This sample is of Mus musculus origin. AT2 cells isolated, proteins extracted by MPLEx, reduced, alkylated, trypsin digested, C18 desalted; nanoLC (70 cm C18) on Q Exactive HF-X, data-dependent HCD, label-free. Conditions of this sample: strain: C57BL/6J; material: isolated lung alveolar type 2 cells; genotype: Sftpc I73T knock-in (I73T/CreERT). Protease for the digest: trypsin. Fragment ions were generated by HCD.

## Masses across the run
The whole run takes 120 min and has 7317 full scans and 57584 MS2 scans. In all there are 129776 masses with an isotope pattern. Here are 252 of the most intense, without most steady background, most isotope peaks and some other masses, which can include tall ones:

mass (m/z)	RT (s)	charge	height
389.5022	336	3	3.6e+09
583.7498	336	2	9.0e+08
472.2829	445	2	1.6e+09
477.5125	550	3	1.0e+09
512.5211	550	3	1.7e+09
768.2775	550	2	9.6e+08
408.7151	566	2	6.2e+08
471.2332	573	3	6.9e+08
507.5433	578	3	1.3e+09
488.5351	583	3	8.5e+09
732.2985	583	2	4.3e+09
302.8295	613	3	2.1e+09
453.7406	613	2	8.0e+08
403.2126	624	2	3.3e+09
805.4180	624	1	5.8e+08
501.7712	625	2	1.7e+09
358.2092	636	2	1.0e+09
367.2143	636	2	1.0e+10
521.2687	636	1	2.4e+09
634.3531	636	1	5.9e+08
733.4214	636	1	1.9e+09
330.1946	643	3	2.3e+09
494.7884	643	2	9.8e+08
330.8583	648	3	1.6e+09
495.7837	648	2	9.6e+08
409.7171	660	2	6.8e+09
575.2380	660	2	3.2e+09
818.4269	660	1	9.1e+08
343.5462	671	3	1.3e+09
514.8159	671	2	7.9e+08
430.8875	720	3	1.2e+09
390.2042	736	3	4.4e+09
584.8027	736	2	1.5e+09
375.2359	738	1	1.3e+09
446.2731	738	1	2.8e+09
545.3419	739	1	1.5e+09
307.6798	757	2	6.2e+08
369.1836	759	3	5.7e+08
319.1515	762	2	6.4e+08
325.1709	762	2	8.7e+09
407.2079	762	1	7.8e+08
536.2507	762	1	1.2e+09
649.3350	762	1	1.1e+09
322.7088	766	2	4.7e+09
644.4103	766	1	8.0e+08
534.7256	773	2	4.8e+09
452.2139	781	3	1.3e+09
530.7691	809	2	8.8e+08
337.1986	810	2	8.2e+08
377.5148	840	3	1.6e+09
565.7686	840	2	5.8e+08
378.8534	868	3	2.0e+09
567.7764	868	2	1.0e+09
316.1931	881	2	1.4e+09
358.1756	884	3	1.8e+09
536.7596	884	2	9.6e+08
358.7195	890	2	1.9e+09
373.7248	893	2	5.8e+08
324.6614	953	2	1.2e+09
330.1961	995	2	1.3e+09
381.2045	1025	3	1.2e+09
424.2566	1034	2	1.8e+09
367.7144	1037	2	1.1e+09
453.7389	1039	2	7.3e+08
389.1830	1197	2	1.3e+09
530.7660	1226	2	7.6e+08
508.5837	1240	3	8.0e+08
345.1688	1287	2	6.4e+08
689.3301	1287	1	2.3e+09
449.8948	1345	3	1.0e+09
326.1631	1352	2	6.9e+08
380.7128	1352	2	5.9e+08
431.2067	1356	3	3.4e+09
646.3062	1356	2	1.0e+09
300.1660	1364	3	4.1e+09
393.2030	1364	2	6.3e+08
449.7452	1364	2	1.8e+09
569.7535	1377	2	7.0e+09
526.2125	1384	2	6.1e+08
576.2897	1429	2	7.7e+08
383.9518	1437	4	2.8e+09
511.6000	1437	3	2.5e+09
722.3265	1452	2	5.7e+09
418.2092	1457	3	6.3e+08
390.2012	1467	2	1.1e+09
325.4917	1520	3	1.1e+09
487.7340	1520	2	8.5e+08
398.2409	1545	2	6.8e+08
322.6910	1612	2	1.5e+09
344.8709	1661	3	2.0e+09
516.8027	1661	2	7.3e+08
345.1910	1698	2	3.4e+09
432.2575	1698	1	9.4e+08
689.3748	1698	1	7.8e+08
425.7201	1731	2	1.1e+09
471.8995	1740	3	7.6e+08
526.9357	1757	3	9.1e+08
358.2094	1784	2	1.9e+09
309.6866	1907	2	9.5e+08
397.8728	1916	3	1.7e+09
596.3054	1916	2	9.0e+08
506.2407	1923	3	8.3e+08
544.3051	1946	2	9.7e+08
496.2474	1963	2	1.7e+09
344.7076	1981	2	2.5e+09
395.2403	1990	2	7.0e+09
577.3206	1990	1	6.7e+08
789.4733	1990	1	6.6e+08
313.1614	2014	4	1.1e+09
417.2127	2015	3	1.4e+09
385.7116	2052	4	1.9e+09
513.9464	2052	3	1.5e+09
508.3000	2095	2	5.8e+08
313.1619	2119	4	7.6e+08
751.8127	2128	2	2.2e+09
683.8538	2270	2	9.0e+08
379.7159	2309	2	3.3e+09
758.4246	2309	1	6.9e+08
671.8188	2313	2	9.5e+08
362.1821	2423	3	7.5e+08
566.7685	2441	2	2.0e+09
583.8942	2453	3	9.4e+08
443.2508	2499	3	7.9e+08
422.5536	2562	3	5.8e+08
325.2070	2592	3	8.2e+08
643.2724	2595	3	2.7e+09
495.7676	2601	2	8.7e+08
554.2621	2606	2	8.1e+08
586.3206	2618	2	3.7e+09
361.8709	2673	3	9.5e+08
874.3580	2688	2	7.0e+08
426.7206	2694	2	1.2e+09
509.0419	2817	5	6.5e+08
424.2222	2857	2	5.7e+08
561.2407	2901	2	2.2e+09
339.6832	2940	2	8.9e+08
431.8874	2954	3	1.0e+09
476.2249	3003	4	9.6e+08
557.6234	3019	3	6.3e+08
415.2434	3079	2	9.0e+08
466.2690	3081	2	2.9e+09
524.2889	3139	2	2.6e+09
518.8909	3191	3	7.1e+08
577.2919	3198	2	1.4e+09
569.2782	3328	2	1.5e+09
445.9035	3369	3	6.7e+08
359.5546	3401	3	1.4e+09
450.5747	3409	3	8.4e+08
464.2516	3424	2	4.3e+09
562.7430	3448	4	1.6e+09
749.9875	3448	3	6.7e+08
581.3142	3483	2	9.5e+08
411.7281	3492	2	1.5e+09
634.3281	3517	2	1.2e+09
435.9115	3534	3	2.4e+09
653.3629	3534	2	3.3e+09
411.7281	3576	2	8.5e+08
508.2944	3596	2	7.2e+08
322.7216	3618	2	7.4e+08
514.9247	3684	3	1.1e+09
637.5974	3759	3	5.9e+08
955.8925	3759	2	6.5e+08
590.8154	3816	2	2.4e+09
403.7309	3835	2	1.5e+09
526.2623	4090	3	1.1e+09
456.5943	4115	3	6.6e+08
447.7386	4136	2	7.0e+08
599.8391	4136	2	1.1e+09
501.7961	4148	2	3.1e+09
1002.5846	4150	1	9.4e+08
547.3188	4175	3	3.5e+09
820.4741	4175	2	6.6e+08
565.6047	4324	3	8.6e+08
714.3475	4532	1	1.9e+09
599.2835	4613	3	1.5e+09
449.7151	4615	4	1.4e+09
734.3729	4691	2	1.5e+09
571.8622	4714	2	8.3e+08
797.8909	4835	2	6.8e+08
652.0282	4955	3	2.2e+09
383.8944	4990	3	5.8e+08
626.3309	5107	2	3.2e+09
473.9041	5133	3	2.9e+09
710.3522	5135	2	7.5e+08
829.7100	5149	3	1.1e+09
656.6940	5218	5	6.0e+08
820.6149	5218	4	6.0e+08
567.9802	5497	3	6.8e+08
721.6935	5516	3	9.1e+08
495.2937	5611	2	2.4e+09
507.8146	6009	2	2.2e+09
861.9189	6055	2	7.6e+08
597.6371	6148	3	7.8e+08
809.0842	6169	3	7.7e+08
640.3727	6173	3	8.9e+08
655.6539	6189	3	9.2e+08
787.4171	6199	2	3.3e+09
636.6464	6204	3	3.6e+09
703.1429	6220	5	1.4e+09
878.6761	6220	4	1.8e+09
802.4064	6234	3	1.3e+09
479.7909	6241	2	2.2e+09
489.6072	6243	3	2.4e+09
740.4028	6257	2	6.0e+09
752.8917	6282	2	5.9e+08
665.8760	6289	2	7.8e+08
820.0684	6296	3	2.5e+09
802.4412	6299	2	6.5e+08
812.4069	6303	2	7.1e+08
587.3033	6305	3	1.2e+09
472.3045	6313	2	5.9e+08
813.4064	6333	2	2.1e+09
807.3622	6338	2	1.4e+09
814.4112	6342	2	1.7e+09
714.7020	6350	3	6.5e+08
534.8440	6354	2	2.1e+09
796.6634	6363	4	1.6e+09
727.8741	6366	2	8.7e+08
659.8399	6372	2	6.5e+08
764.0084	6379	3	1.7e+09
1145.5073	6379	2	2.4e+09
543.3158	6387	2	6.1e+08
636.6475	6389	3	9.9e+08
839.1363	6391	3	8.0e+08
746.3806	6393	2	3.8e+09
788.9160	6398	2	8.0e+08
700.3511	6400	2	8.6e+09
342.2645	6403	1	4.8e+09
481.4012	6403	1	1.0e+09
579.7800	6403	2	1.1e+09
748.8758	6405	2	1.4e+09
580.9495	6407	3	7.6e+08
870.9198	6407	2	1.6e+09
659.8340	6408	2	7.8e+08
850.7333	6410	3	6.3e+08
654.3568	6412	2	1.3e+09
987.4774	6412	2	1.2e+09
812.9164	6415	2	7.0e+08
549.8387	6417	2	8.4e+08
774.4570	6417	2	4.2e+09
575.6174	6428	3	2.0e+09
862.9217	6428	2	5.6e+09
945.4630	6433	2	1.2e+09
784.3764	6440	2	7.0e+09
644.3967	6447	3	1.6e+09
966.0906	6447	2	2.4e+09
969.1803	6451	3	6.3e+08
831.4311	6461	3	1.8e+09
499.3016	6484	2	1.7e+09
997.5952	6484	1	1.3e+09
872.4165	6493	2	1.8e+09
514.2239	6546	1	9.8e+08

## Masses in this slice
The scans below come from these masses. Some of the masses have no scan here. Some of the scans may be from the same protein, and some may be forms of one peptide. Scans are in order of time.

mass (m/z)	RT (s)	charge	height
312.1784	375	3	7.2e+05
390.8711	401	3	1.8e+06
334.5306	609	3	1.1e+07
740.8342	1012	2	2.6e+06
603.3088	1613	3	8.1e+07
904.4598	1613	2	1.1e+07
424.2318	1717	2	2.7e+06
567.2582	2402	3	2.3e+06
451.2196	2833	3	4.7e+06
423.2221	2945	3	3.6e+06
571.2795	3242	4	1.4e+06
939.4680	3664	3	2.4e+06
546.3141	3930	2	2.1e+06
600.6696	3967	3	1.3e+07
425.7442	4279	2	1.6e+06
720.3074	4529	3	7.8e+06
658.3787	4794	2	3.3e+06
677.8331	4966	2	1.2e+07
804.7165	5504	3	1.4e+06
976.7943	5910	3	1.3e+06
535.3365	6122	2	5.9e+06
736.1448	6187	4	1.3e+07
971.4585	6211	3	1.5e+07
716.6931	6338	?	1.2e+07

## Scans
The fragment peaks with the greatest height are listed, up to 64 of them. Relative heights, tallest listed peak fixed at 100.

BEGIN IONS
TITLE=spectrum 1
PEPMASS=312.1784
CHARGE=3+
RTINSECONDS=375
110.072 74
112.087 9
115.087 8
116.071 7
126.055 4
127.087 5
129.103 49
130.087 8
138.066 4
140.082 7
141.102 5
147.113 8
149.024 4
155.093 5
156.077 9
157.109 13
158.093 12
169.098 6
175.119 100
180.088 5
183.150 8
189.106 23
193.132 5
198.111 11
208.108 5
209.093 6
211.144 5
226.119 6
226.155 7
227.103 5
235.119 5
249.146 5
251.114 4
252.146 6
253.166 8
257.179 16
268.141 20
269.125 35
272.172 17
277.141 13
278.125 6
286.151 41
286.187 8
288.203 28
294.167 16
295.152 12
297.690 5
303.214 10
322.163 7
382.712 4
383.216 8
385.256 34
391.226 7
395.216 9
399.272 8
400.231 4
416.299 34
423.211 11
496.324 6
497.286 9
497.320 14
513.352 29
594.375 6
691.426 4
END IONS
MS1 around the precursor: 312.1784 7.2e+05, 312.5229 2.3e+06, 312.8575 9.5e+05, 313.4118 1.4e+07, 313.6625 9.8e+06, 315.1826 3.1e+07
Call: none found

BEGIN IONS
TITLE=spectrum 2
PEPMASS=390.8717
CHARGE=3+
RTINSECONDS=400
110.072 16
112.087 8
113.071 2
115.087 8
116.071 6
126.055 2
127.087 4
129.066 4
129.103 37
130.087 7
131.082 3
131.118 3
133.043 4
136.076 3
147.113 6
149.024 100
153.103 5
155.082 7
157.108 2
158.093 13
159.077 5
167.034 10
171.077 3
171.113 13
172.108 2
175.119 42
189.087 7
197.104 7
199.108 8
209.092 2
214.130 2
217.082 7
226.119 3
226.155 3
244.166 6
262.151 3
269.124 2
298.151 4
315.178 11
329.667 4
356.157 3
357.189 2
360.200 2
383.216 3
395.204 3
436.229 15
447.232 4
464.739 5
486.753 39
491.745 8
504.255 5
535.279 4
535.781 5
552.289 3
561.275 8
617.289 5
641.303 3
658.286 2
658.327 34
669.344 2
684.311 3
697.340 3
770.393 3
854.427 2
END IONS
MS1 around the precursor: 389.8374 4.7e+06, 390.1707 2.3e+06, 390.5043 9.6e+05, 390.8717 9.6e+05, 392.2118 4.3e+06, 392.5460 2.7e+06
Call: TPTGRPGGGGGTR
Confidence: confident, 99%
Competing matches: none close
Protein: Serum response factor (Srf, Q9JM73)
Ions assigned: 112.087 [immonium R-NH3] | 157.108 [y1-H2O] | 158.093 [y1-NH3] | 171.113 [a2] | 175.119 [y1] | 199.108 [b2] | 269.124 [int. PGGG] | 315.178 [y3-H2O] | 329.667 [y8++] | 357.189 [y12+++] | 436.229 [y10++] | 447.232 [y5] | 486.753 [y11++] | 504.255 [y6] | 535.279 [y12++] | 535.781 [y12++ isotope] | 561.275 [y7] | 641.303 [y8-NH3] | 658.327 [y8] | 854.427 [y10-NH3]

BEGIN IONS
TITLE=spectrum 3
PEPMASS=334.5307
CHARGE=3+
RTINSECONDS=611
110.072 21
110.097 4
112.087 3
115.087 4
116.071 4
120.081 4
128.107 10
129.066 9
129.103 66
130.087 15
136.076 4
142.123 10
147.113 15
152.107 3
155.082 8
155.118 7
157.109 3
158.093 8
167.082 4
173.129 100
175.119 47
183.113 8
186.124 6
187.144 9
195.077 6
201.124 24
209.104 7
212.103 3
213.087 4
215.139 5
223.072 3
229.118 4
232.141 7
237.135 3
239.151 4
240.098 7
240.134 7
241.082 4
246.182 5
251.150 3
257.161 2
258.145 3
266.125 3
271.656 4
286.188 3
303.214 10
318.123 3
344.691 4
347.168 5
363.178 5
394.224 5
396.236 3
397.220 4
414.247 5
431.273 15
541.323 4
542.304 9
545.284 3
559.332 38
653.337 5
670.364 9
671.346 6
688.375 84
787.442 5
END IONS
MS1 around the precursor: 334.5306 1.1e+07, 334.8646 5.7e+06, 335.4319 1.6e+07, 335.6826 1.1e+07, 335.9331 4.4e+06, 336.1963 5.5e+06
Call: ITVEQQKR
Confidence: confident, 99%
Competing matches: none close
Protein: Ras-related protein Rab-8A (Rab8a, P55258)
Ions assigned: 112.087 [immonium R-NH3] | 157.109 [y1-H2O] | 158.093 [y1-NH3] | 175.119 [y1] | 187.144 [a2] | 215.139 [b2] | 271.656 [y4-NH3++] | 286.188 [y2-NH3] | 303.214 [y2] | 344.691 [y5++] | 394.224 [y6++] | 414.247 [y3-NH3] | 431.273 [y3] | 541.323 [y4-H2O] | 542.304 [y4-NH3] | 559.332 [y4] | 670.364 [y5-H2O] | 671.346 [y5-NH3] | 688.375 [y5] | 787.442 [y6]

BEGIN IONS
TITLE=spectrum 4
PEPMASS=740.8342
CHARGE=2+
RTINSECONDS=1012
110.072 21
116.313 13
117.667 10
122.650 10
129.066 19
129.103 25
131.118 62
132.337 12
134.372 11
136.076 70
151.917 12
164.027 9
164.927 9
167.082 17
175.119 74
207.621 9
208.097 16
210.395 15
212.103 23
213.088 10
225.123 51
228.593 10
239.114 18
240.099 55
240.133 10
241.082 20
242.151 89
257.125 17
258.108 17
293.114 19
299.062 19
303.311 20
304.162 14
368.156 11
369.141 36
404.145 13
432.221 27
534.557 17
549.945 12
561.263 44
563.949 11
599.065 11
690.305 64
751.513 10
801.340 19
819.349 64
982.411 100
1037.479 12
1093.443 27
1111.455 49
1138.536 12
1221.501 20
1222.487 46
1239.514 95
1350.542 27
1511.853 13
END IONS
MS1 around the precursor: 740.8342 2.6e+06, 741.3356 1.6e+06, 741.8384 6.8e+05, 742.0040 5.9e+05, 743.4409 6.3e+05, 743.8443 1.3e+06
Call: IQQEYEEEQER
Confidence: confident, 99%
Competing matches: none close
Protein: Centrosome and spindle pole associated protein 1 (Cspp1, B2RX88)
Ions assigned: 136.076 [immonium Y] | 175.119 [y1] | 225.123 [b2-NH3] | 240.099 [int. QE-H2O] | 242.151 [b2] | 257.125 [int. QQ] | 258.108 [int. QE] | 293.114 [int. EY] | 304.162 [y2] | 432.221 [y3] | 561.263 [y4] | 690.305 [y5] | 801.340 [y6-H2O] | 819.349 [y6] | 982.411 [y7] | 1093.443 [y8-H2O] | 1111.455 [y8] | 1221.501 [y9-H2O] | 1222.487 [y9-NH3] | 1239.514 [y9] | 1350.542 [y10-NH3]

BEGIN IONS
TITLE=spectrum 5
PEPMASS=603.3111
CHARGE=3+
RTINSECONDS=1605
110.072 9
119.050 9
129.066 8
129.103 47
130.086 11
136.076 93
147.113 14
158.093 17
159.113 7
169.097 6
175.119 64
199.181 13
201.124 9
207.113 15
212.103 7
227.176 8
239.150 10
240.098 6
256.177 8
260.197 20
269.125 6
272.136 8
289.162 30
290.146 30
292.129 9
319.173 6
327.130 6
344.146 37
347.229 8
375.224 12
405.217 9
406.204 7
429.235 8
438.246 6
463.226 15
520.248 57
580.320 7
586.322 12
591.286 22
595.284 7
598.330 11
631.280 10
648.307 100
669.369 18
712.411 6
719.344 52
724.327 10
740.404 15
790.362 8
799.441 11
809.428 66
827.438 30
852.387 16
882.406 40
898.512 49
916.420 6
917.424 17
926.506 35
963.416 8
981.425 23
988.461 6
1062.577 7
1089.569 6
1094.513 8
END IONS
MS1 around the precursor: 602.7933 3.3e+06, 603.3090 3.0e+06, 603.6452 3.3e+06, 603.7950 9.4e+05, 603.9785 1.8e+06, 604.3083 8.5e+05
Call: VRPASSAASVYAGAGGSGSR
Confidence: confident, 99%
Competing matches: none close
Protein: Keratin, type I cytoskeletal 18 (Krt18, P05784) (or a close relative)
Ions assigned: 129.066 [int. AG] | 136.076 [immonium Y] | 158.093 [y1-NH3] | 169.097 [int. PA] | 175.119 [y1] | 239.150 [b2-NH3] | 256.177 [b2] | 292.129 [int. YAG] | 319.173 [y3] | 405.217 [b9-H2O++] | 406.204 [y4] | 463.226 [y5] | 520.248 [y6] | 580.320 [b6-H2O] | 591.286 [y7] | 598.330 [b6] | 631.280 [y8-NH3] | 648.307 [y8] | 669.369 [b7] | 712.411 [a8] | 719.344 [y9] | 740.404 [b8] | 799.441 [a9] | 809.428 [b9-H2O] | 827.438 [b9] | 882.406 [y10] | 898.512 [a10] | 926.506 [b10] | 1089.569 [b11]

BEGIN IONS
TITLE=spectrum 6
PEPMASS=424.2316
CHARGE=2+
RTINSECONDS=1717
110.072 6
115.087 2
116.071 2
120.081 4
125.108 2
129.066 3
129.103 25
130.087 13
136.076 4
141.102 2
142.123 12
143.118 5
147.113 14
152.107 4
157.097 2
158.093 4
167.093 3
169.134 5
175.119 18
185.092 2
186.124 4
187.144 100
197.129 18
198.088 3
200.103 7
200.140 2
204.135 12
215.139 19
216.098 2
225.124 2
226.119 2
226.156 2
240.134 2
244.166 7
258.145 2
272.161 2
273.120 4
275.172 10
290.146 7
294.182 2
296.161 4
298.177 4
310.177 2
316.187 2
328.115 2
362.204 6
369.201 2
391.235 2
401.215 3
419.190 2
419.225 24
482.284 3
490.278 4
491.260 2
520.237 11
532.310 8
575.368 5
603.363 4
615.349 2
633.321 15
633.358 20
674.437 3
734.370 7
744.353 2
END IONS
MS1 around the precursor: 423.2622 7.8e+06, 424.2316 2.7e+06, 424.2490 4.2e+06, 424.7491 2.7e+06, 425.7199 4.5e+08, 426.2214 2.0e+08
Call: LTLTEDR
Confidence: confident, 99%
Competing matches: none close
Protein: POC1 centriolar protein homolog A (Poc1a, Q8JZX3)
Ions assigned: 158.093 [y1-NH3] | 175.119 [y1] | 187.144 [a2] | 197.129 [b2-H2O] | 215.139 [b2] | 273.120 [y2-NH3] | 290.146 [y2] | 419.190 [y3] | 520.237 [y4] | 633.321 [y5] | 734.370 [y6]
Probably co-isolated: TLTIGSAGK, charge 2, m/z 424.25; its peaks: 147.113 [y1] | 204.135 [y2] | 275.172 [y3] | 316.187 [b3] | 362.204 [y4] | 419.225 [y5] | 532.310 [y6] | 633.358 [y7]

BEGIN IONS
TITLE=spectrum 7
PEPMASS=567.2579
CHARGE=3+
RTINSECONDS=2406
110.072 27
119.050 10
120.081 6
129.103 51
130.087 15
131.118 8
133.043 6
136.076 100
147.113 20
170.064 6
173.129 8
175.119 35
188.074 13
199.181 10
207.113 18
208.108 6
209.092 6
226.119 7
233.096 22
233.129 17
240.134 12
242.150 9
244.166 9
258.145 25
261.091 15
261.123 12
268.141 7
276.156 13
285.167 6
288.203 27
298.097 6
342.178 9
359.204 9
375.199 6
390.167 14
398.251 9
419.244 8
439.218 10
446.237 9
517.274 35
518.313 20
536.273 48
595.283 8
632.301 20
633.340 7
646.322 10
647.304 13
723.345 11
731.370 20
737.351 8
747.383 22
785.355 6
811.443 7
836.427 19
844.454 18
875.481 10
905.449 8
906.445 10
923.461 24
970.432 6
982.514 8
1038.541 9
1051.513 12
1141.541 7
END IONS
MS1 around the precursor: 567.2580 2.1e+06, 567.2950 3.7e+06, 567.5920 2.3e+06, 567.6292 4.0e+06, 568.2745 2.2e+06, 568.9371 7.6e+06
Call: MENPSC[Carbamidomethyl]HLVDASPSR
Confidence: confident, 99%
Competing matches: none close
Protein: UMP-CMP kinase 2, mitochondrial (Cmpk2, Q3U5Q7)
Ions assigned: 110.072 [immonium H] | 133.043 [immonium C(cam)] | 175.119 [y1] | 233.096 [a2] | 261.091 [b2] | 342.178 [y3-NH3] | 359.204 [y3] | 446.237 [y4] | 517.274 [y5] | 632.301 [y6] | 731.370 [y7] | 844.454 [y8] | 1141.541 [y10]

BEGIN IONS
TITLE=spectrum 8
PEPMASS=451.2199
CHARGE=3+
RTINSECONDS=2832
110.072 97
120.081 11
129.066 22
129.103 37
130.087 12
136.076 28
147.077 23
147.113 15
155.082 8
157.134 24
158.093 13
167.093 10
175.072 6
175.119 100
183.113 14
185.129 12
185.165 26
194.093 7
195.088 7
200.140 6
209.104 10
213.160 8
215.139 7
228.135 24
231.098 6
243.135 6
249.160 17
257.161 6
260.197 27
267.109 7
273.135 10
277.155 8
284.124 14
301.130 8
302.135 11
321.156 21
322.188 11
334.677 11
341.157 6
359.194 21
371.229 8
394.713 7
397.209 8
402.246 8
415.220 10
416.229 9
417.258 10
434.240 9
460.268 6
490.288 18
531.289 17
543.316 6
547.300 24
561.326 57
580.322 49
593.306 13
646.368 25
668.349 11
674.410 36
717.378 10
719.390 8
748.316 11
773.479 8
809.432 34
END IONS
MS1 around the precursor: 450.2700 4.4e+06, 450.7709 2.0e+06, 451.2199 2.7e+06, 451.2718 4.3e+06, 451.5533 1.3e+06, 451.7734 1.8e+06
Call: SSSSGHYVSWVR
Confidence: confident, 99%
Competing matches: none close
Protein: Ubiquitin carboxyl-terminal hydrolase 14 (Usp14, Q9JMA1)
Ions assigned: 110.072 [immonium H] | 136.076 [immonium Y] | 147.077 [a2] | 158.093 [y1-NH3] | 175.072 [b2] | 175.119 [y1] | 257.161 [y2-NH3] | 460.268 [y3] | 547.300 [y4] | 646.368 [y5] | 809.432 [y6]

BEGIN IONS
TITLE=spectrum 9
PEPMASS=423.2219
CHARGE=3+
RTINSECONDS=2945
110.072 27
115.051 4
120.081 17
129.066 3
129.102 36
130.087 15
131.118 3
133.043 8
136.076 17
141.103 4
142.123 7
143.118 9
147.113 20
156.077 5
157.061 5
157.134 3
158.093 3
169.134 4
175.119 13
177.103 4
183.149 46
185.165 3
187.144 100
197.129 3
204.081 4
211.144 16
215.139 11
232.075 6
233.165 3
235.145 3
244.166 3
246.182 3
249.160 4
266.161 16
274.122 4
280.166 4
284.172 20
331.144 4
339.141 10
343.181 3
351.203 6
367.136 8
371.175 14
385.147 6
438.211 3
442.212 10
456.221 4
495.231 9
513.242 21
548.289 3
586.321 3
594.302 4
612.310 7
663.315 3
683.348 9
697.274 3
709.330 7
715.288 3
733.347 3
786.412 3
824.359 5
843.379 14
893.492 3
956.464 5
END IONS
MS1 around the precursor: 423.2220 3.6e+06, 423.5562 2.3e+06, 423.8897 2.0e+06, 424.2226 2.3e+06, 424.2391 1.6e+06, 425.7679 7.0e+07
Call: TLPLC[Carbamidomethyl]AVGGDHK
Confidence: confident, 99%
Competing matches: none close
Protein: Nucleoporin Nup37 (Nup37, Q9CWU9)
Ions assigned: 110.072 [immonium H] | 115.051 [int. GG] | 129.102 [y1-H2O] | 130.087 [y1-NH3] | 133.043 [immonium C(cam)] | 147.113 [y1] | 183.149 [int. LP-CO] | 187.144 [a2] | 197.129 [b2-H2O] | 204.081 [int. C[Carbamidomethyl]A-CO] | 211.144 [int. LP] | 215.139 [b2] | 232.075 [int. C[Carbamidomethyl]A] | 266.161 [y2-H2O] | 274.122 [int. LC[Carbamidomethyl]] | 284.172 [y2] | 331.144 [int. C[Carbamidomethyl]AV] | 367.136 [int. GGDH] | 371.175 [int. PLC[Carbamidomethyl]] | 438.211 [y4-H2O] | 442.212 [int. PLC[Carbamidomethyl]A] | 456.221 [y4] | 495.231 [y5-H2O] | 513.242 [y5] | 594.302 [y6-H2O] | 612.310 [y6] | 683.348 [y7] | 843.379 [y8] | 956.464 [y9]

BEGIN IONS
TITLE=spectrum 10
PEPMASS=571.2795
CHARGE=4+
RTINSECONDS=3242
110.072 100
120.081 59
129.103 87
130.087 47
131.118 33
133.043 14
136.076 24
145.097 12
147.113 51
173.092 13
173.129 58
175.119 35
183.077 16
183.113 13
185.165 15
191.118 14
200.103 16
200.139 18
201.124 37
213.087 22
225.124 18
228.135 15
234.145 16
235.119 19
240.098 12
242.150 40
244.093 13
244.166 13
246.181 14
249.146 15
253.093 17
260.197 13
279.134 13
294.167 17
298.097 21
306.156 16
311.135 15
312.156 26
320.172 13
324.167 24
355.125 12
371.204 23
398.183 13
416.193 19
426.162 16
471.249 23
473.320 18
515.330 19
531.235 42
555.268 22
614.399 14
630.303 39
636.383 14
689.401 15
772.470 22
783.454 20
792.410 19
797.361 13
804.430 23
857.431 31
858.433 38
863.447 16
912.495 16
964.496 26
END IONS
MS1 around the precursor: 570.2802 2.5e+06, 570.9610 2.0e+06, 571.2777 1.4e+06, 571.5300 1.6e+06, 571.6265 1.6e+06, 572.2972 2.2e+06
Call: SVHFC[Carbamidomethyl]SDGQSLVTASDDKTVK isolated at M+1
Confidence: probable, 90%
Competing matches: none close
Protein: POC1 centriolar protein homolog A (Poc1a, Q8JZX3)
Ions assigned: 110.072 [immonium H] | 120.081 [immonium F] | 129.103 [y1-H2O] | 130.087 [y1-NH3] | 133.043 [immonium C(cam)] | 147.113 [y1] | 246.181 [y2] | 306.156 [b3-H2O] | 324.167 [b3] | 792.410 [y7] | 863.447 [y8] | 964.496 [y9]

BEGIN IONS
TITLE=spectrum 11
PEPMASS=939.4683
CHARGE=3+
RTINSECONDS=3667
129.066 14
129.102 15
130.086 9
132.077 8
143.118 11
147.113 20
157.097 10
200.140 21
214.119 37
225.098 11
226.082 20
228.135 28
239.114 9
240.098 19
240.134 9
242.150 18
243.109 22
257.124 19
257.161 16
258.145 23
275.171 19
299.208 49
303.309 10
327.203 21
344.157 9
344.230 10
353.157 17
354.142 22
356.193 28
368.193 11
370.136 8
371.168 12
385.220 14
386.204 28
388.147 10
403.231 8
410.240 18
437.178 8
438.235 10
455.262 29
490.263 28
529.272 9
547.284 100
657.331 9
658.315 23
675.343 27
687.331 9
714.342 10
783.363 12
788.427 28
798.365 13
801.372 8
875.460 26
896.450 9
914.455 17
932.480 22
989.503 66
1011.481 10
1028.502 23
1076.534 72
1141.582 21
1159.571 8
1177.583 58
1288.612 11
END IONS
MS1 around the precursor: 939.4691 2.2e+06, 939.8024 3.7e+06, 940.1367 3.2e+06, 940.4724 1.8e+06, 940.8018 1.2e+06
Call: VGGLQGSDSLNIQQNQTSGGSLQGSQQK
Confidence: confident, 99%
Competing matches: none close
Protein: Transcription factor Sp1 (Sp1, O89090)
Ions assigned: 129.102 [a2] | 130.086 [y1-NH3] | 147.113 [y1] | 157.097 [b2] | 200.140 [int. LN-CO] | 214.119 [b3] | 228.135 [int. LN] | 242.150 [int. LQ] | 243.109 [int. QN] | 257.124 [int. QQ] | 257.161 [y2-H2O] | 258.145 [y2-NH3] | 275.171 [y2] | 299.208 [a4] | 327.203 [b4] | 344.157 [int. NQT] | 356.193 [int. NIQ] | 371.168 [int. QQN] | 385.220 [y3-H2O] | 386.204 [y3-NH3] | 388.147 [int. QGSD] | 403.231 [y3] | 438.235 [y8++] | 455.262 [b5] | 490.263 [y4] | 529.272 [y5-H2O] | 547.284 [y5] | 657.331 [y6-H2O] | 658.315 [y6-NH3] | 675.343 [y6] | 714.342 [b8] | 783.363 [b9-H2O] | 788.427 [y7] | 801.372 [b9] | 875.460 [y8] | 896.450 [b10-H2O] | 914.455 [b10] | 932.480 [y9] | 989.503 [y10] | 1011.481 [b11-NH3] | 1028.502 [b11] | 1076.534 [y11] | 1141.582 [b12] | 1159.571 [y12-H2O] | 1177.583 [y12] | 1288.612 [y13-NH3]

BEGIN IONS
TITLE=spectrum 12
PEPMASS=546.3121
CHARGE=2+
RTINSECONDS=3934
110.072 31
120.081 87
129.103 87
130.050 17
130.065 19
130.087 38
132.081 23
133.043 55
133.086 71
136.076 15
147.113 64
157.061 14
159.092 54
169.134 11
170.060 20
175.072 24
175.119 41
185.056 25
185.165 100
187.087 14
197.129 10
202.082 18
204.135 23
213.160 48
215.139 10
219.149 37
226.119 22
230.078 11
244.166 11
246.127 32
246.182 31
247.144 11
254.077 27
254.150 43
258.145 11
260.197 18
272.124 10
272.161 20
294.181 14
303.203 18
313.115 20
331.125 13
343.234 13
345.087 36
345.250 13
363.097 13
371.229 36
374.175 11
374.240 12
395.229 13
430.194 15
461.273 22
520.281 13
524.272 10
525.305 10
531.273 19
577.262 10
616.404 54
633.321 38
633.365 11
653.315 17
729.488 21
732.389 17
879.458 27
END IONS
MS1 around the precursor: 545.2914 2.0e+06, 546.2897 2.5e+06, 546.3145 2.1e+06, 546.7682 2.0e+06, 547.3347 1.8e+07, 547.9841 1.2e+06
Call: IVFVGDSAVGK
Confidence: confident, 99%
Competing matches: none close
Protein: EF-hand calcium-binding domain-containing protein 4B (Cracr2a, Q3UP38)
Ions assigned: 120.081 [immonium F] | 129.103 [y1-H2O] | 130.087 [y1-NH3] | 147.113 [y1] | 185.165 [a2] | 204.135 [y2] | 213.160 [b2] | 258.145 [int. SAV] | 272.124 [int. VGD] | 303.203 [y3] | 331.125 [int. GDSA] | 374.240 [y4] | 461.273 [y5] | 633.321 [y7] | 732.389 [y8] | 879.458 [y9]

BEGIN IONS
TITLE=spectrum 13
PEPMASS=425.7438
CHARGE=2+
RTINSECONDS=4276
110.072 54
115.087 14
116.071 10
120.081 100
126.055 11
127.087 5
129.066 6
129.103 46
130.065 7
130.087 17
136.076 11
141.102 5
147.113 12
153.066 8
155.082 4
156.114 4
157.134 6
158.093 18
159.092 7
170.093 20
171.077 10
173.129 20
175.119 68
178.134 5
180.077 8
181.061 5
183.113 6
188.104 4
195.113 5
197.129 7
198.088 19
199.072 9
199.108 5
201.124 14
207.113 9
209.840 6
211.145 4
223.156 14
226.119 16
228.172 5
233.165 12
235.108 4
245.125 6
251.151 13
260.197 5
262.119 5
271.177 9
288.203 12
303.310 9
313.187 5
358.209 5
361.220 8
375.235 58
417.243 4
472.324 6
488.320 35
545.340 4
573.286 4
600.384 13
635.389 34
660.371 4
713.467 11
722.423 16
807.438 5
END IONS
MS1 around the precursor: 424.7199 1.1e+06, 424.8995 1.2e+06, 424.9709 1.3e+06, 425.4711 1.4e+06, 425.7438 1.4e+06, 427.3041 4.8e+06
Call: QSFLSIR
Confidence: confident, 99%
Competing matches: none close
Protein: EF-hand calcium-binding domain-containing protein 4B (Cracr2a, Q3UP38)
Ions assigned: 120.081 [immonium F] | 158.093 [y1-NH3] | 173.129 [int. LS-CO] | 175.119 [y1] | 183.113 [int. LS-H2O] | 188.104 [a2] | 198.088 [b2-H2O] | 199.072 [b2-NH3] | 201.124 [int. LS] | 207.113 [int. SF-CO] | 235.108 [int. SF] | 271.177 [y2-NH3] | 288.203 [y2] | 358.209 [y3-NH3] | 375.235 [y3] | 488.320 [y4] | 635.389 [y5] | 722.423 [y6]

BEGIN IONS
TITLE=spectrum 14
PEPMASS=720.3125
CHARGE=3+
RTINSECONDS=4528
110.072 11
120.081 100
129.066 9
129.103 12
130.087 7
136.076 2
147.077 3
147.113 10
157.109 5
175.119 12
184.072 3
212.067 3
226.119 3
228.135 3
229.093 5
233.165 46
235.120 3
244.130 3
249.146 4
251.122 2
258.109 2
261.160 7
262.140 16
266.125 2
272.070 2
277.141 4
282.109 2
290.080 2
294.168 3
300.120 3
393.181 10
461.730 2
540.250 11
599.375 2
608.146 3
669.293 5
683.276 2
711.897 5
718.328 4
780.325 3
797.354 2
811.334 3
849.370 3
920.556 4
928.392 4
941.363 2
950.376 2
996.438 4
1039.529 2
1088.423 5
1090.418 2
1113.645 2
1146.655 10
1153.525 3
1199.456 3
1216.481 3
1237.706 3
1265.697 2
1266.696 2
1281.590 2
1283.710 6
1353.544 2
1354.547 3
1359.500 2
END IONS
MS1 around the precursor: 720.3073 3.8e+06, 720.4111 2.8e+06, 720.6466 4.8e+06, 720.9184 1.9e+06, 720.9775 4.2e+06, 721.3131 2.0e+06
Call: FLNNSTEHQC[Carbamidomethyl]MQEFMDK
Confidence: probable, 90%
Competing matches: none close
Protein: Histamine N-methyltransferase (Hnmt, Q91VF2)
Ions assigned: 110.072 [immonium H] | 120.081 [immonium F] | 129.103 [y1-H2O] | 130.087 [y1-NH3] | 147.113 [y1] | 228.135 [int. LN] | 229.093 [int. NN] | 233.165 [a2] | 244.130 [y2-H2O] | 258.109 [int. QE] | 261.160 [b2] | 262.140 [y2] | 266.125 [int. HQ] | 393.181 [y3] | 540.250 [y4] | 669.293 [y5] | 780.325 [y6-NH3] | 797.354 [y6] | 928.392 [y7] | 941.363 [y15-NH3++] | 1088.423 [y8] | 1199.456 [y9-NH3] | 1216.481 [y9] | 1353.544 [y10] | 1354.547 [y10 isotope]

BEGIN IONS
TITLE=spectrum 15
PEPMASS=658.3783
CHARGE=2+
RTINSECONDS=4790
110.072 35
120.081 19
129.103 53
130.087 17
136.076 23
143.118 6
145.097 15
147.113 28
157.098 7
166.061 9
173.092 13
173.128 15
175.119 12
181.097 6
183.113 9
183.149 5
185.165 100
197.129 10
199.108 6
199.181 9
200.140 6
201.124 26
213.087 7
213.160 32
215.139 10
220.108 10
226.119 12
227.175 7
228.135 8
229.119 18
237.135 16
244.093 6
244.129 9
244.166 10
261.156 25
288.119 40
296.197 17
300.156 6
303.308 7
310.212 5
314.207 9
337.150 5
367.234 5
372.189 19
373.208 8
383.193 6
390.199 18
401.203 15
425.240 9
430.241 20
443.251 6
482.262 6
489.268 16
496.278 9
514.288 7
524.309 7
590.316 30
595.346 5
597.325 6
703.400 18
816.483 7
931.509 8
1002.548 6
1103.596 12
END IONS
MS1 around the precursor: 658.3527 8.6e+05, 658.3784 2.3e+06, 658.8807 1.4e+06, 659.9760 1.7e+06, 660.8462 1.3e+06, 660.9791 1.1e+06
Call: LVTADIITVENK
Confidence: confident, 99%
Competing matches: none close
Protein: Arsenite methyltransferase (As3mt, Q91WU5)
Ions assigned: 129.103 [y1-H2O] | 130.087 [y1-NH3] | 145.097 [int. TA-CO] | 147.113 [y1] | 173.092 [int. TA] | 173.128 [int. VT-CO] | 183.113 [int. VT-H2O] | 185.165 [a2] | 197.129 [int. IT-H2O] | 199.181 [int. II-CO] | 201.124 [int. VT] | 213.160 [b2] | 215.139 [int. IT] | 227.175 [int. II] | 229.119 [int. DI] | 244.093 [int. EN] | 244.129 [y2-NH3] | 261.156 [y2] | 288.119 [int. TAD] | 296.197 [b3-H2O] | 300.156 [int. ADI] | 314.207 [b3] | 367.234 [b4-H2O] | 372.189 [y3-H2O] | 390.199 [y3] | 401.203 [int. TADI] | 443.251 [int. DIIT] | 482.262 [b5-H2O] | 489.268 [y4] | 590.316 [y5] | 595.346 [b6-H2O] | 703.400 [y6] | 816.483 [y7] | 931.509 [y8] | 1002.548 [y9] | 1103.596 [y10]

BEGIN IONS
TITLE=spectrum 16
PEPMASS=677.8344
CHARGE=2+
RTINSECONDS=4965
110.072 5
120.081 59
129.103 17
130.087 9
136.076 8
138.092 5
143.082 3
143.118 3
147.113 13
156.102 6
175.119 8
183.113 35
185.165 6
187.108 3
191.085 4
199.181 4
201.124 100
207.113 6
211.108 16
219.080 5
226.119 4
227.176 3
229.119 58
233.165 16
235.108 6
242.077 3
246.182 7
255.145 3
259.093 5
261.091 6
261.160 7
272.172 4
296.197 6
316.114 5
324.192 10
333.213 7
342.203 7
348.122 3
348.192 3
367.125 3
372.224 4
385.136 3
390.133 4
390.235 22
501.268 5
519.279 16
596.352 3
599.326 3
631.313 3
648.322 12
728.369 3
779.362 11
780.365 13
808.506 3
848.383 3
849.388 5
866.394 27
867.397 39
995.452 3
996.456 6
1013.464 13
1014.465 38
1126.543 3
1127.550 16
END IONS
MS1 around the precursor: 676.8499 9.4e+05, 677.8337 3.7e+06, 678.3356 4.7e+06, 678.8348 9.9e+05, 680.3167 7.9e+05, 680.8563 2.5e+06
Call: EVIFSMEEGSVK
Confidence: confident, 99%
Competing matches: none close
Protein: Echinoderm microtubule-associated protein-like 2 (Eml2, Q7TNG5)
Ions assigned: 120.081 [immonium F] | 129.103 [y1-H2O] | 130.087 [y1-NH3] | 147.113 [y1] | 187.108 [int. SV] | 191.085 [int. SM-CO] | 201.124 [a2] | 207.113 [int. FS-CO] | 211.108 [b2-H2O] | 219.080 [int. SM] | 229.119 [b2] | 233.165 [int. IF-CO] | 235.108 [int. FS] | 246.182 [y2] | 259.093 [int. EE] | 261.091 [int. ME] | 261.160 [int. IF] | 316.114 [int. EEG] | 324.192 [b3-H2O] | 333.213 [y3] | 342.203 [b3] | 348.122 [int. SME] | 348.192 [int. IFS] | 372.224 [y4-H2O] | 390.133 [int. MEE] | 390.235 [y4] | 501.268 [y5-H2O] | 519.279 [y5] | 648.322 [y6] | 779.362 [y7] | 848.383 [y8-H2O] | 866.394 [y8] | 995.452 [y9-H2O] | 1013.464 [y9] | 1126.543 [y10]

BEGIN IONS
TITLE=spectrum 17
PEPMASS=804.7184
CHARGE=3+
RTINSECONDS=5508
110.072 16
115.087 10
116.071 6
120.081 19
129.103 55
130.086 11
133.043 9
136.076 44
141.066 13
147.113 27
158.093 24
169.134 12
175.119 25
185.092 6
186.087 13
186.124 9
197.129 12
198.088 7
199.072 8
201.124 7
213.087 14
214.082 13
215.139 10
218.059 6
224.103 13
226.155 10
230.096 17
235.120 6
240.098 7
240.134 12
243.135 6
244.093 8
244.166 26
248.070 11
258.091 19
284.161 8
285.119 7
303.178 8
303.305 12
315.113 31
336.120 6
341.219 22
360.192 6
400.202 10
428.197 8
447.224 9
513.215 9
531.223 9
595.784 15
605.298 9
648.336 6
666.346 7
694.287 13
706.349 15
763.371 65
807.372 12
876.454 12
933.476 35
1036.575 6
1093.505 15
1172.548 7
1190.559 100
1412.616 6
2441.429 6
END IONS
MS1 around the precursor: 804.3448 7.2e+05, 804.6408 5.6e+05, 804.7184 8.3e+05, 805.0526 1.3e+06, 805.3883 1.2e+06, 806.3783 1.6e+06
Call: SC[Carbamidomethyl]SPVYLSGSAIPC[Carbamidomethyl]GIGTNTSQR
Confidence: confident, 99%
Competing matches: none close
Protein: Cilia- and flagella-associated protein 418 (Cfap418, Q3UJP5)
Ions assigned: 133.043 [immonium C(cam)] | 136.076 [immonium Y] | 158.093 [y1-NH3] | 169.134 [int. PV-CO] | 175.119 [y1] | 185.092 [int. SP] | 197.129 [int. PV] | 201.124 [int. LS] | 218.059 [int. C[Carbamidomethyl]G] | 230.096 [int. PC[Carbamidomethyl]-CO] | 248.070 [b2] | 258.091 [int. PC[Carbamidomethyl]] | 284.161 [int. SPV] | 303.178 [y2] | 315.113 [int. PC[Carbamidomethyl]G] | 360.192 [int. PVY] | 428.197 [int. IPC[Carbamidomethyl]G] | 447.224 [int. SPVY] | 513.215 [b5-H2O] | 531.223 [b5] | 595.784 [y11++] | 605.298 [y5] | 694.287 [b6] | 706.349 [y6] | 763.371 [y7] | 807.372 [b7] | 876.454 [y8] | 933.476 [y9] | 1093.505 [y10] | 1172.548 [y11-H2O] | 1190.559 [y11]

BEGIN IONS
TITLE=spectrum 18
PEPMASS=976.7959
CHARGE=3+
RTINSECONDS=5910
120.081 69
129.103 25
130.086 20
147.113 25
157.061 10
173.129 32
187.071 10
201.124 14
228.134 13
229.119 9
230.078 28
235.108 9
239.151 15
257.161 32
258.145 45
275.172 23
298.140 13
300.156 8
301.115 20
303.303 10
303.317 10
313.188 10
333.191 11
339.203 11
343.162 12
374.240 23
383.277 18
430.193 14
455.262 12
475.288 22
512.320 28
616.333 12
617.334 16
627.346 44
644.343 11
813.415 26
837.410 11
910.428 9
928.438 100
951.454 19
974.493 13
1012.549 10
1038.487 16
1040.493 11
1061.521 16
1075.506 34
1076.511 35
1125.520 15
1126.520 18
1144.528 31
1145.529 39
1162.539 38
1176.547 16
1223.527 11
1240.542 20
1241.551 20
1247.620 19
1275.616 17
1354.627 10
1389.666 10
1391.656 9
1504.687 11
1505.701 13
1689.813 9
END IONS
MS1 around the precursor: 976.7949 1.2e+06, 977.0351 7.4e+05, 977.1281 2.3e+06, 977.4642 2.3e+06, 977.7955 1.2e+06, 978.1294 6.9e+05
Call: RLLEDGEDFSLNDALDSSNSM[Oxidation]QTVQK
Confidence: confident, 99%
Competing matches: none close
Protein: Keratin, type I cytoskeletal 18 (Krt18, P05784) (or a close relative)
Ions assigned: 120.081 [immonium F] | 129.103 [y1-H2O] | 130.086 [y1-NH3] | 147.113 [y1] | 173.129 [int. SL-CO] | 187.071 [int. GE] | 201.124 [int. SL] | 228.134 [int. LN] | 229.119 [int. LD] | 230.078 [int. ND] | 235.108 [int. FS] | 257.161 [y2-H2O] | 258.145 [y2-NH3] | 275.172 [y2] | 300.156 [int. DAL] | 301.115 [int. NDA] | 343.162 [int. LND] | 374.240 [y3] | 383.277 [b3] | 430.193 [int. SLND] | 475.288 [y4] | 512.320 [b4] | 627.346 [b5] | 813.415 [b7] | 837.410 [y7] | 910.428 [b8-H2O] | 928.438 [b8] | 951.454 [y8] | 974.493 [y9-CH4SO] | 1038.487 [y9] | 1061.521 [y10-CH4SO] | 1075.506 [b9] | 1076.511 [b9 isotope] | 1125.520 [y10] | 1126.520 [y10 isotope] | 1144.528 [b10-H2O] | 1145.529 [b10-H2O isotope] | 1162.539 [b10] | 1176.547 [y11-CH4SO] | 1223.527 [y11-NH3] | 1240.542 [y11] | 1241.551 [y11 isotope] | 1247.620 [a11] | 1275.616 [b11] | 1389.666 [b12] | 1504.687 [b13] | 1505.701 [b13 isotope]

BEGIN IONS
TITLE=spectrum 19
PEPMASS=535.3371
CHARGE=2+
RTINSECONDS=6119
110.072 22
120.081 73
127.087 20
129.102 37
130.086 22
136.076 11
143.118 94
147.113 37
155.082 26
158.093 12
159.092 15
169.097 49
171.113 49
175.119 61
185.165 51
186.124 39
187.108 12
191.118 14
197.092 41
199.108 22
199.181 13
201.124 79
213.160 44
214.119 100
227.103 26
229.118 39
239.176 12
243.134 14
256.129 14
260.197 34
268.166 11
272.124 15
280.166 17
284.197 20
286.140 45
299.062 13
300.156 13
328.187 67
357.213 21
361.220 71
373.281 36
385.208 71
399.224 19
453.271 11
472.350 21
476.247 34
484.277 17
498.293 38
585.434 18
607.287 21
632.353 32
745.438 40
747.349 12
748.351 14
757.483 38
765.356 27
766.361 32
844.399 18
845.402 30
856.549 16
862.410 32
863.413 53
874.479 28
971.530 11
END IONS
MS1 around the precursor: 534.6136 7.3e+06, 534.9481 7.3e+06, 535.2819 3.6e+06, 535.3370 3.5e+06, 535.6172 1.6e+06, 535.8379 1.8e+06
Call: VNVGDIVIIK
Confidence: confident, 99%
Competing matches: none close
Protein: Isoform 2 of Phospholipid-transporting ATPase IA (Atp8a1, P70704-2) (or a close relative)
Ions assigned: 129.102 [y1-H2O] | 130.086 [y1-NH3] | 147.113 [y1] | 186.124 [a2] | 197.092 [b2-NH3] | 214.119 [b2] | 260.197 [y2] | 373.281 [y3] | 472.350 [y4] | 585.434 [y5] | 757.483 [y7] | 856.549 [y8]
Probably co-isolated: AVLVDLEPGTMDSVR, charge 3, m/z 534.61; its peaks: 171.113 [b2] | 175.119 [y1] | 284.197 [b3] | 361.220 [y3] | 476.247 [y4] | 498.293 [b5] | 607.287 [y5] | 765.356 [y7] | 862.410 [y8]

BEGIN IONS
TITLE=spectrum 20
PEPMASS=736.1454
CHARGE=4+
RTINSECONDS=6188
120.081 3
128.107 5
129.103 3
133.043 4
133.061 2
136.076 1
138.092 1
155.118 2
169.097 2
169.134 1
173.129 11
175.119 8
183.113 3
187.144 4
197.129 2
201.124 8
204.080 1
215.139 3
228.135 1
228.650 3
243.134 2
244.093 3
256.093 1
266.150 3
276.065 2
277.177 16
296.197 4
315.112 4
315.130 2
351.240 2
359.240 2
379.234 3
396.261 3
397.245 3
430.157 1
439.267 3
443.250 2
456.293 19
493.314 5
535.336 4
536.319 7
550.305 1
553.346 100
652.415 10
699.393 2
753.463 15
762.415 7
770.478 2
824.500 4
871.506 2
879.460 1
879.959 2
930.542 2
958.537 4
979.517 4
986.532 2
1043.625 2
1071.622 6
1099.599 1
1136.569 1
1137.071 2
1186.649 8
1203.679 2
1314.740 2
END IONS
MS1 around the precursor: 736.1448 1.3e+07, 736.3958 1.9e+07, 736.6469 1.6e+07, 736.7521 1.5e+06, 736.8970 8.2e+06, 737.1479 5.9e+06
Call: VTLEYRPVIDKTLNEADC[Carbamidomethyl]ATVPPAIR
Confidence: confident, 99%
Competing matches: none close
Protein: Succinate dehydrogenase [ubiquinone] flavoprotein subunit, mitochondrial (Sdha, Q8K2B3)
Ions assigned: 133.043 [immonium C(cam)] | 136.076 [immonium Y] | 169.097 [int. PA] | 169.134 [int. PV-CO] | 173.129 [a2] | 175.119 [y1] | 183.113 [b2-H2O] | 187.144 [int. TL-CO] | 197.129 [int. PV] | 201.124 [b2] | 215.139 [int. TL] | 228.135 [int. LN] | 228.650 [y4++] | 243.134 [int. LE] | 244.093 [int. NE] | 266.150 [int. PPA] | 276.065 [int. DC[Carbamidomethyl]] | 277.177 [y5++] | 296.197 [b3-H2O] | 315.130 [int. NEA] | 359.240 [y3] | 379.234 [int. PPAI] | 430.157 [int. NEAD] | 439.267 [y4-NH3] | 443.250 [b4] | 456.293 [y4] | 536.319 [b9++] | 553.346 [y5] | 652.415 [y6] | 699.393 [b12-H2O++] | 753.463 [y7] | 762.415 [b6] | 824.500 [y8] | 930.542 [a8] | 958.537 [b8] | 979.517 [b17++] | 1043.625 [a9] | 1071.622 [b9] | 1136.569 [b20-H2O++] | 1137.071 [b20-NH3++] | 1186.649 [b10] | 1314.740 [b11]

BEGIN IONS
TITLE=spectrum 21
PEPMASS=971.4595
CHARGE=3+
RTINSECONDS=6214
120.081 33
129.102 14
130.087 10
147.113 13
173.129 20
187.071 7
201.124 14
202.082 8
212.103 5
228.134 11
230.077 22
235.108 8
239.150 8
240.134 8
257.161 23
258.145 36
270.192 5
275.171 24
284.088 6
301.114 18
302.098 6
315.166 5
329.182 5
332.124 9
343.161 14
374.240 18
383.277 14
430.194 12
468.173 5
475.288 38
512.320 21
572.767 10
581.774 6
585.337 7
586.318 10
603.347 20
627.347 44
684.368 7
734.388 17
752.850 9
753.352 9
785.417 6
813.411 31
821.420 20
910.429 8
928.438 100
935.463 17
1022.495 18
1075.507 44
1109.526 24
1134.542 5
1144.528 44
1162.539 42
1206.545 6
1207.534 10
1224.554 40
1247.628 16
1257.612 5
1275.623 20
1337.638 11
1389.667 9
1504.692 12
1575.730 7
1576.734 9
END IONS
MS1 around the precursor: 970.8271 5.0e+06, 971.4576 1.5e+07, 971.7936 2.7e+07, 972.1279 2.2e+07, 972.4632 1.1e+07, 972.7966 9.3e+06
Compared with scan 18, this peptide measures about 16.01 Da lighter. Shared peaks include scan 18's b10, b11, b12, b13, y1, y2, y3 and y4. Moved by the same mass: scan 18's y7 to 821.420, y8 to 935.463, y9 to 1022.495, y10 to 1109.526, y11 to 1224.554.
Call: RLLEDGEDFSLNDALDSSNSMQTVQK
Confidence: confident, 99%
Competing matches: none close
Protein: Keratin, type I cytoskeletal 18 (Krt18, P05784) (or a close relative)
Ions assigned: 120.081 [immonium F] | 129.102 [y1-H2O] | 130.087 [y1-NH3] | 147.113 [y1] | 173.129 [int. SL-CO] | 187.071 [int. GE] | 201.124 [int. SL] | 202.082 [int. SN] | 228.134 [int. LN] | 230.077 [int. ND] | 235.108 [int. FS] | 257.161 [y2-H2O] | 258.145 [y2-NH3] | 270.192 [b2] | 275.171 [y2] | 284.088 [int. EDG-H2O] | 301.114 [int. NDA] | 302.098 [int. EDG] | 315.166 [int. SLN] | 329.182 [int. QTV] | 343.161 [int. LND] | 374.240 [y3] | 383.277 [b3] | 430.194 [int. SLND] | 475.288 [y4] | 512.320 [b4] | 572.767 [b10-H2O++] | 581.774 [b10++] | 585.337 [y5-H2O] | 586.318 [y5-NH3] | 603.347 [y5] | 627.347 [b5] | 684.368 [b6] | 734.388 [y6] | 752.850 [b13++] | 753.352 [y14-H2O++] | 785.417 [a7] | 813.411 [b7] | 821.420 [y7] | 910.429 [b8-H2O] | 928.438 [b8] | 935.463 [y8] | 1022.495 [y9] | 1075.507 [b9] | 1109.526 [y10] | 1134.542 [a10] | 1144.528 [b10-H2O] | 1162.539 [b10] | 1206.545 [y11-H2O] | 1207.534 [y11-NH3] | 1224.554 [y11] | 1247.628 [a11] | 1257.612 [b11-H2O] | 1275.623 [b11] | 1337.638 [y12] | 1389.667 [b12] | 1504.692 [b13] | 1575.730 [b14] | 1576.734 [b14 isotope]

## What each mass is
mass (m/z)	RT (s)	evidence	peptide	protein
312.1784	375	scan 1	no label	-
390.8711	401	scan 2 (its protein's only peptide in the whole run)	TPTGRPGGGGGTR	Srf (rests on one peptide)
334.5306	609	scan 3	ITVEQQKR	Rab8a
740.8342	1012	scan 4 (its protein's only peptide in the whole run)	IQQEYEEEQER	Cspp1 (rests on one peptide)
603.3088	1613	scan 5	VRPASSAASVYAGAGGSGSR	Krt18 (or a close relative)
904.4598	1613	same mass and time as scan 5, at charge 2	VRPASSAASVYAGAGGSGSR	Krt18 (or a close relative)
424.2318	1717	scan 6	LTLTEDR	Poc1a
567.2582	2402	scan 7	MENPSC[Carbamidomethyl]HLVDASPSR	Cmpk2
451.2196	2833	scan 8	SSSSGHYVSWVR	Usp14
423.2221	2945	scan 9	TLPLC[Carbamidomethyl]AVGGDHK	Nup37
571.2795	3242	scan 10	SVHFC[Carbamidomethyl]SDGQSLVTASDDKTVK isolated at M+1	Poc1a
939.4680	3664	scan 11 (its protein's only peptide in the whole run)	VGGLQGSDSLNIQQNQTSGGSLQGSQQK	Sp1 (rests on one peptide)
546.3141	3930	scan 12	IVFVGDSAVGK	Cracr2a
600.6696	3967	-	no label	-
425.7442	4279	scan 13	QSFLSIR	Cracr2a
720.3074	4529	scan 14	FLNNSTEHQC[Carbamidomethyl]MQEFMDK	Hnmt
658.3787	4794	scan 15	LVTADIITVENK	As3mt
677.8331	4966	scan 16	EVIFSMEEGSVK	Eml2
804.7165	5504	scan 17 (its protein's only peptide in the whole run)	SC[Carbamidomethyl]SPVYLSGSAIPC[Carbamidomethyl]GIGTNTSQR	Cfap418 (rests on one peptide)
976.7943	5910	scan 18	RLLEDGEDFSLNDALDSSNSM[Oxidation]QTVQK	Krt18 (or a close relative)
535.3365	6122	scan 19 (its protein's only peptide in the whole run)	VNVGDIVIIK	Atp8a1 (or a close relative) (rests on one peptide)
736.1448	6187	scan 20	VTLEYRPVIDKTLNEADC[Carbamidomethyl]ATVPPAIR	Sdha
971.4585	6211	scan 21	RLLEDGEDFSLNDALDSSNSMQTVQK	Krt18 (or a close relative)
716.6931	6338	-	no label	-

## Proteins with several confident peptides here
- Scans 5, 18 and 21: 2 peptides of Keratin, type I cytoskeletal 18 (Krt18, P05784). These scans cover residues 27-46 and 375-400 of its 423 residues.
- Scans 6 and 10: 2 peptides of POC1 centriolar protein homolog A (Poc1a, Q8JZX3). These scans cover residues 108-128 and 382-388 of its 405 residues.
- Scans 12 and 13: 2 peptides of EF-hand calcium-binding domain-containing protein 4B (Cracr2a, Q3UP38). These scans cover residues 543-553 and 626-632 of its 726 residues.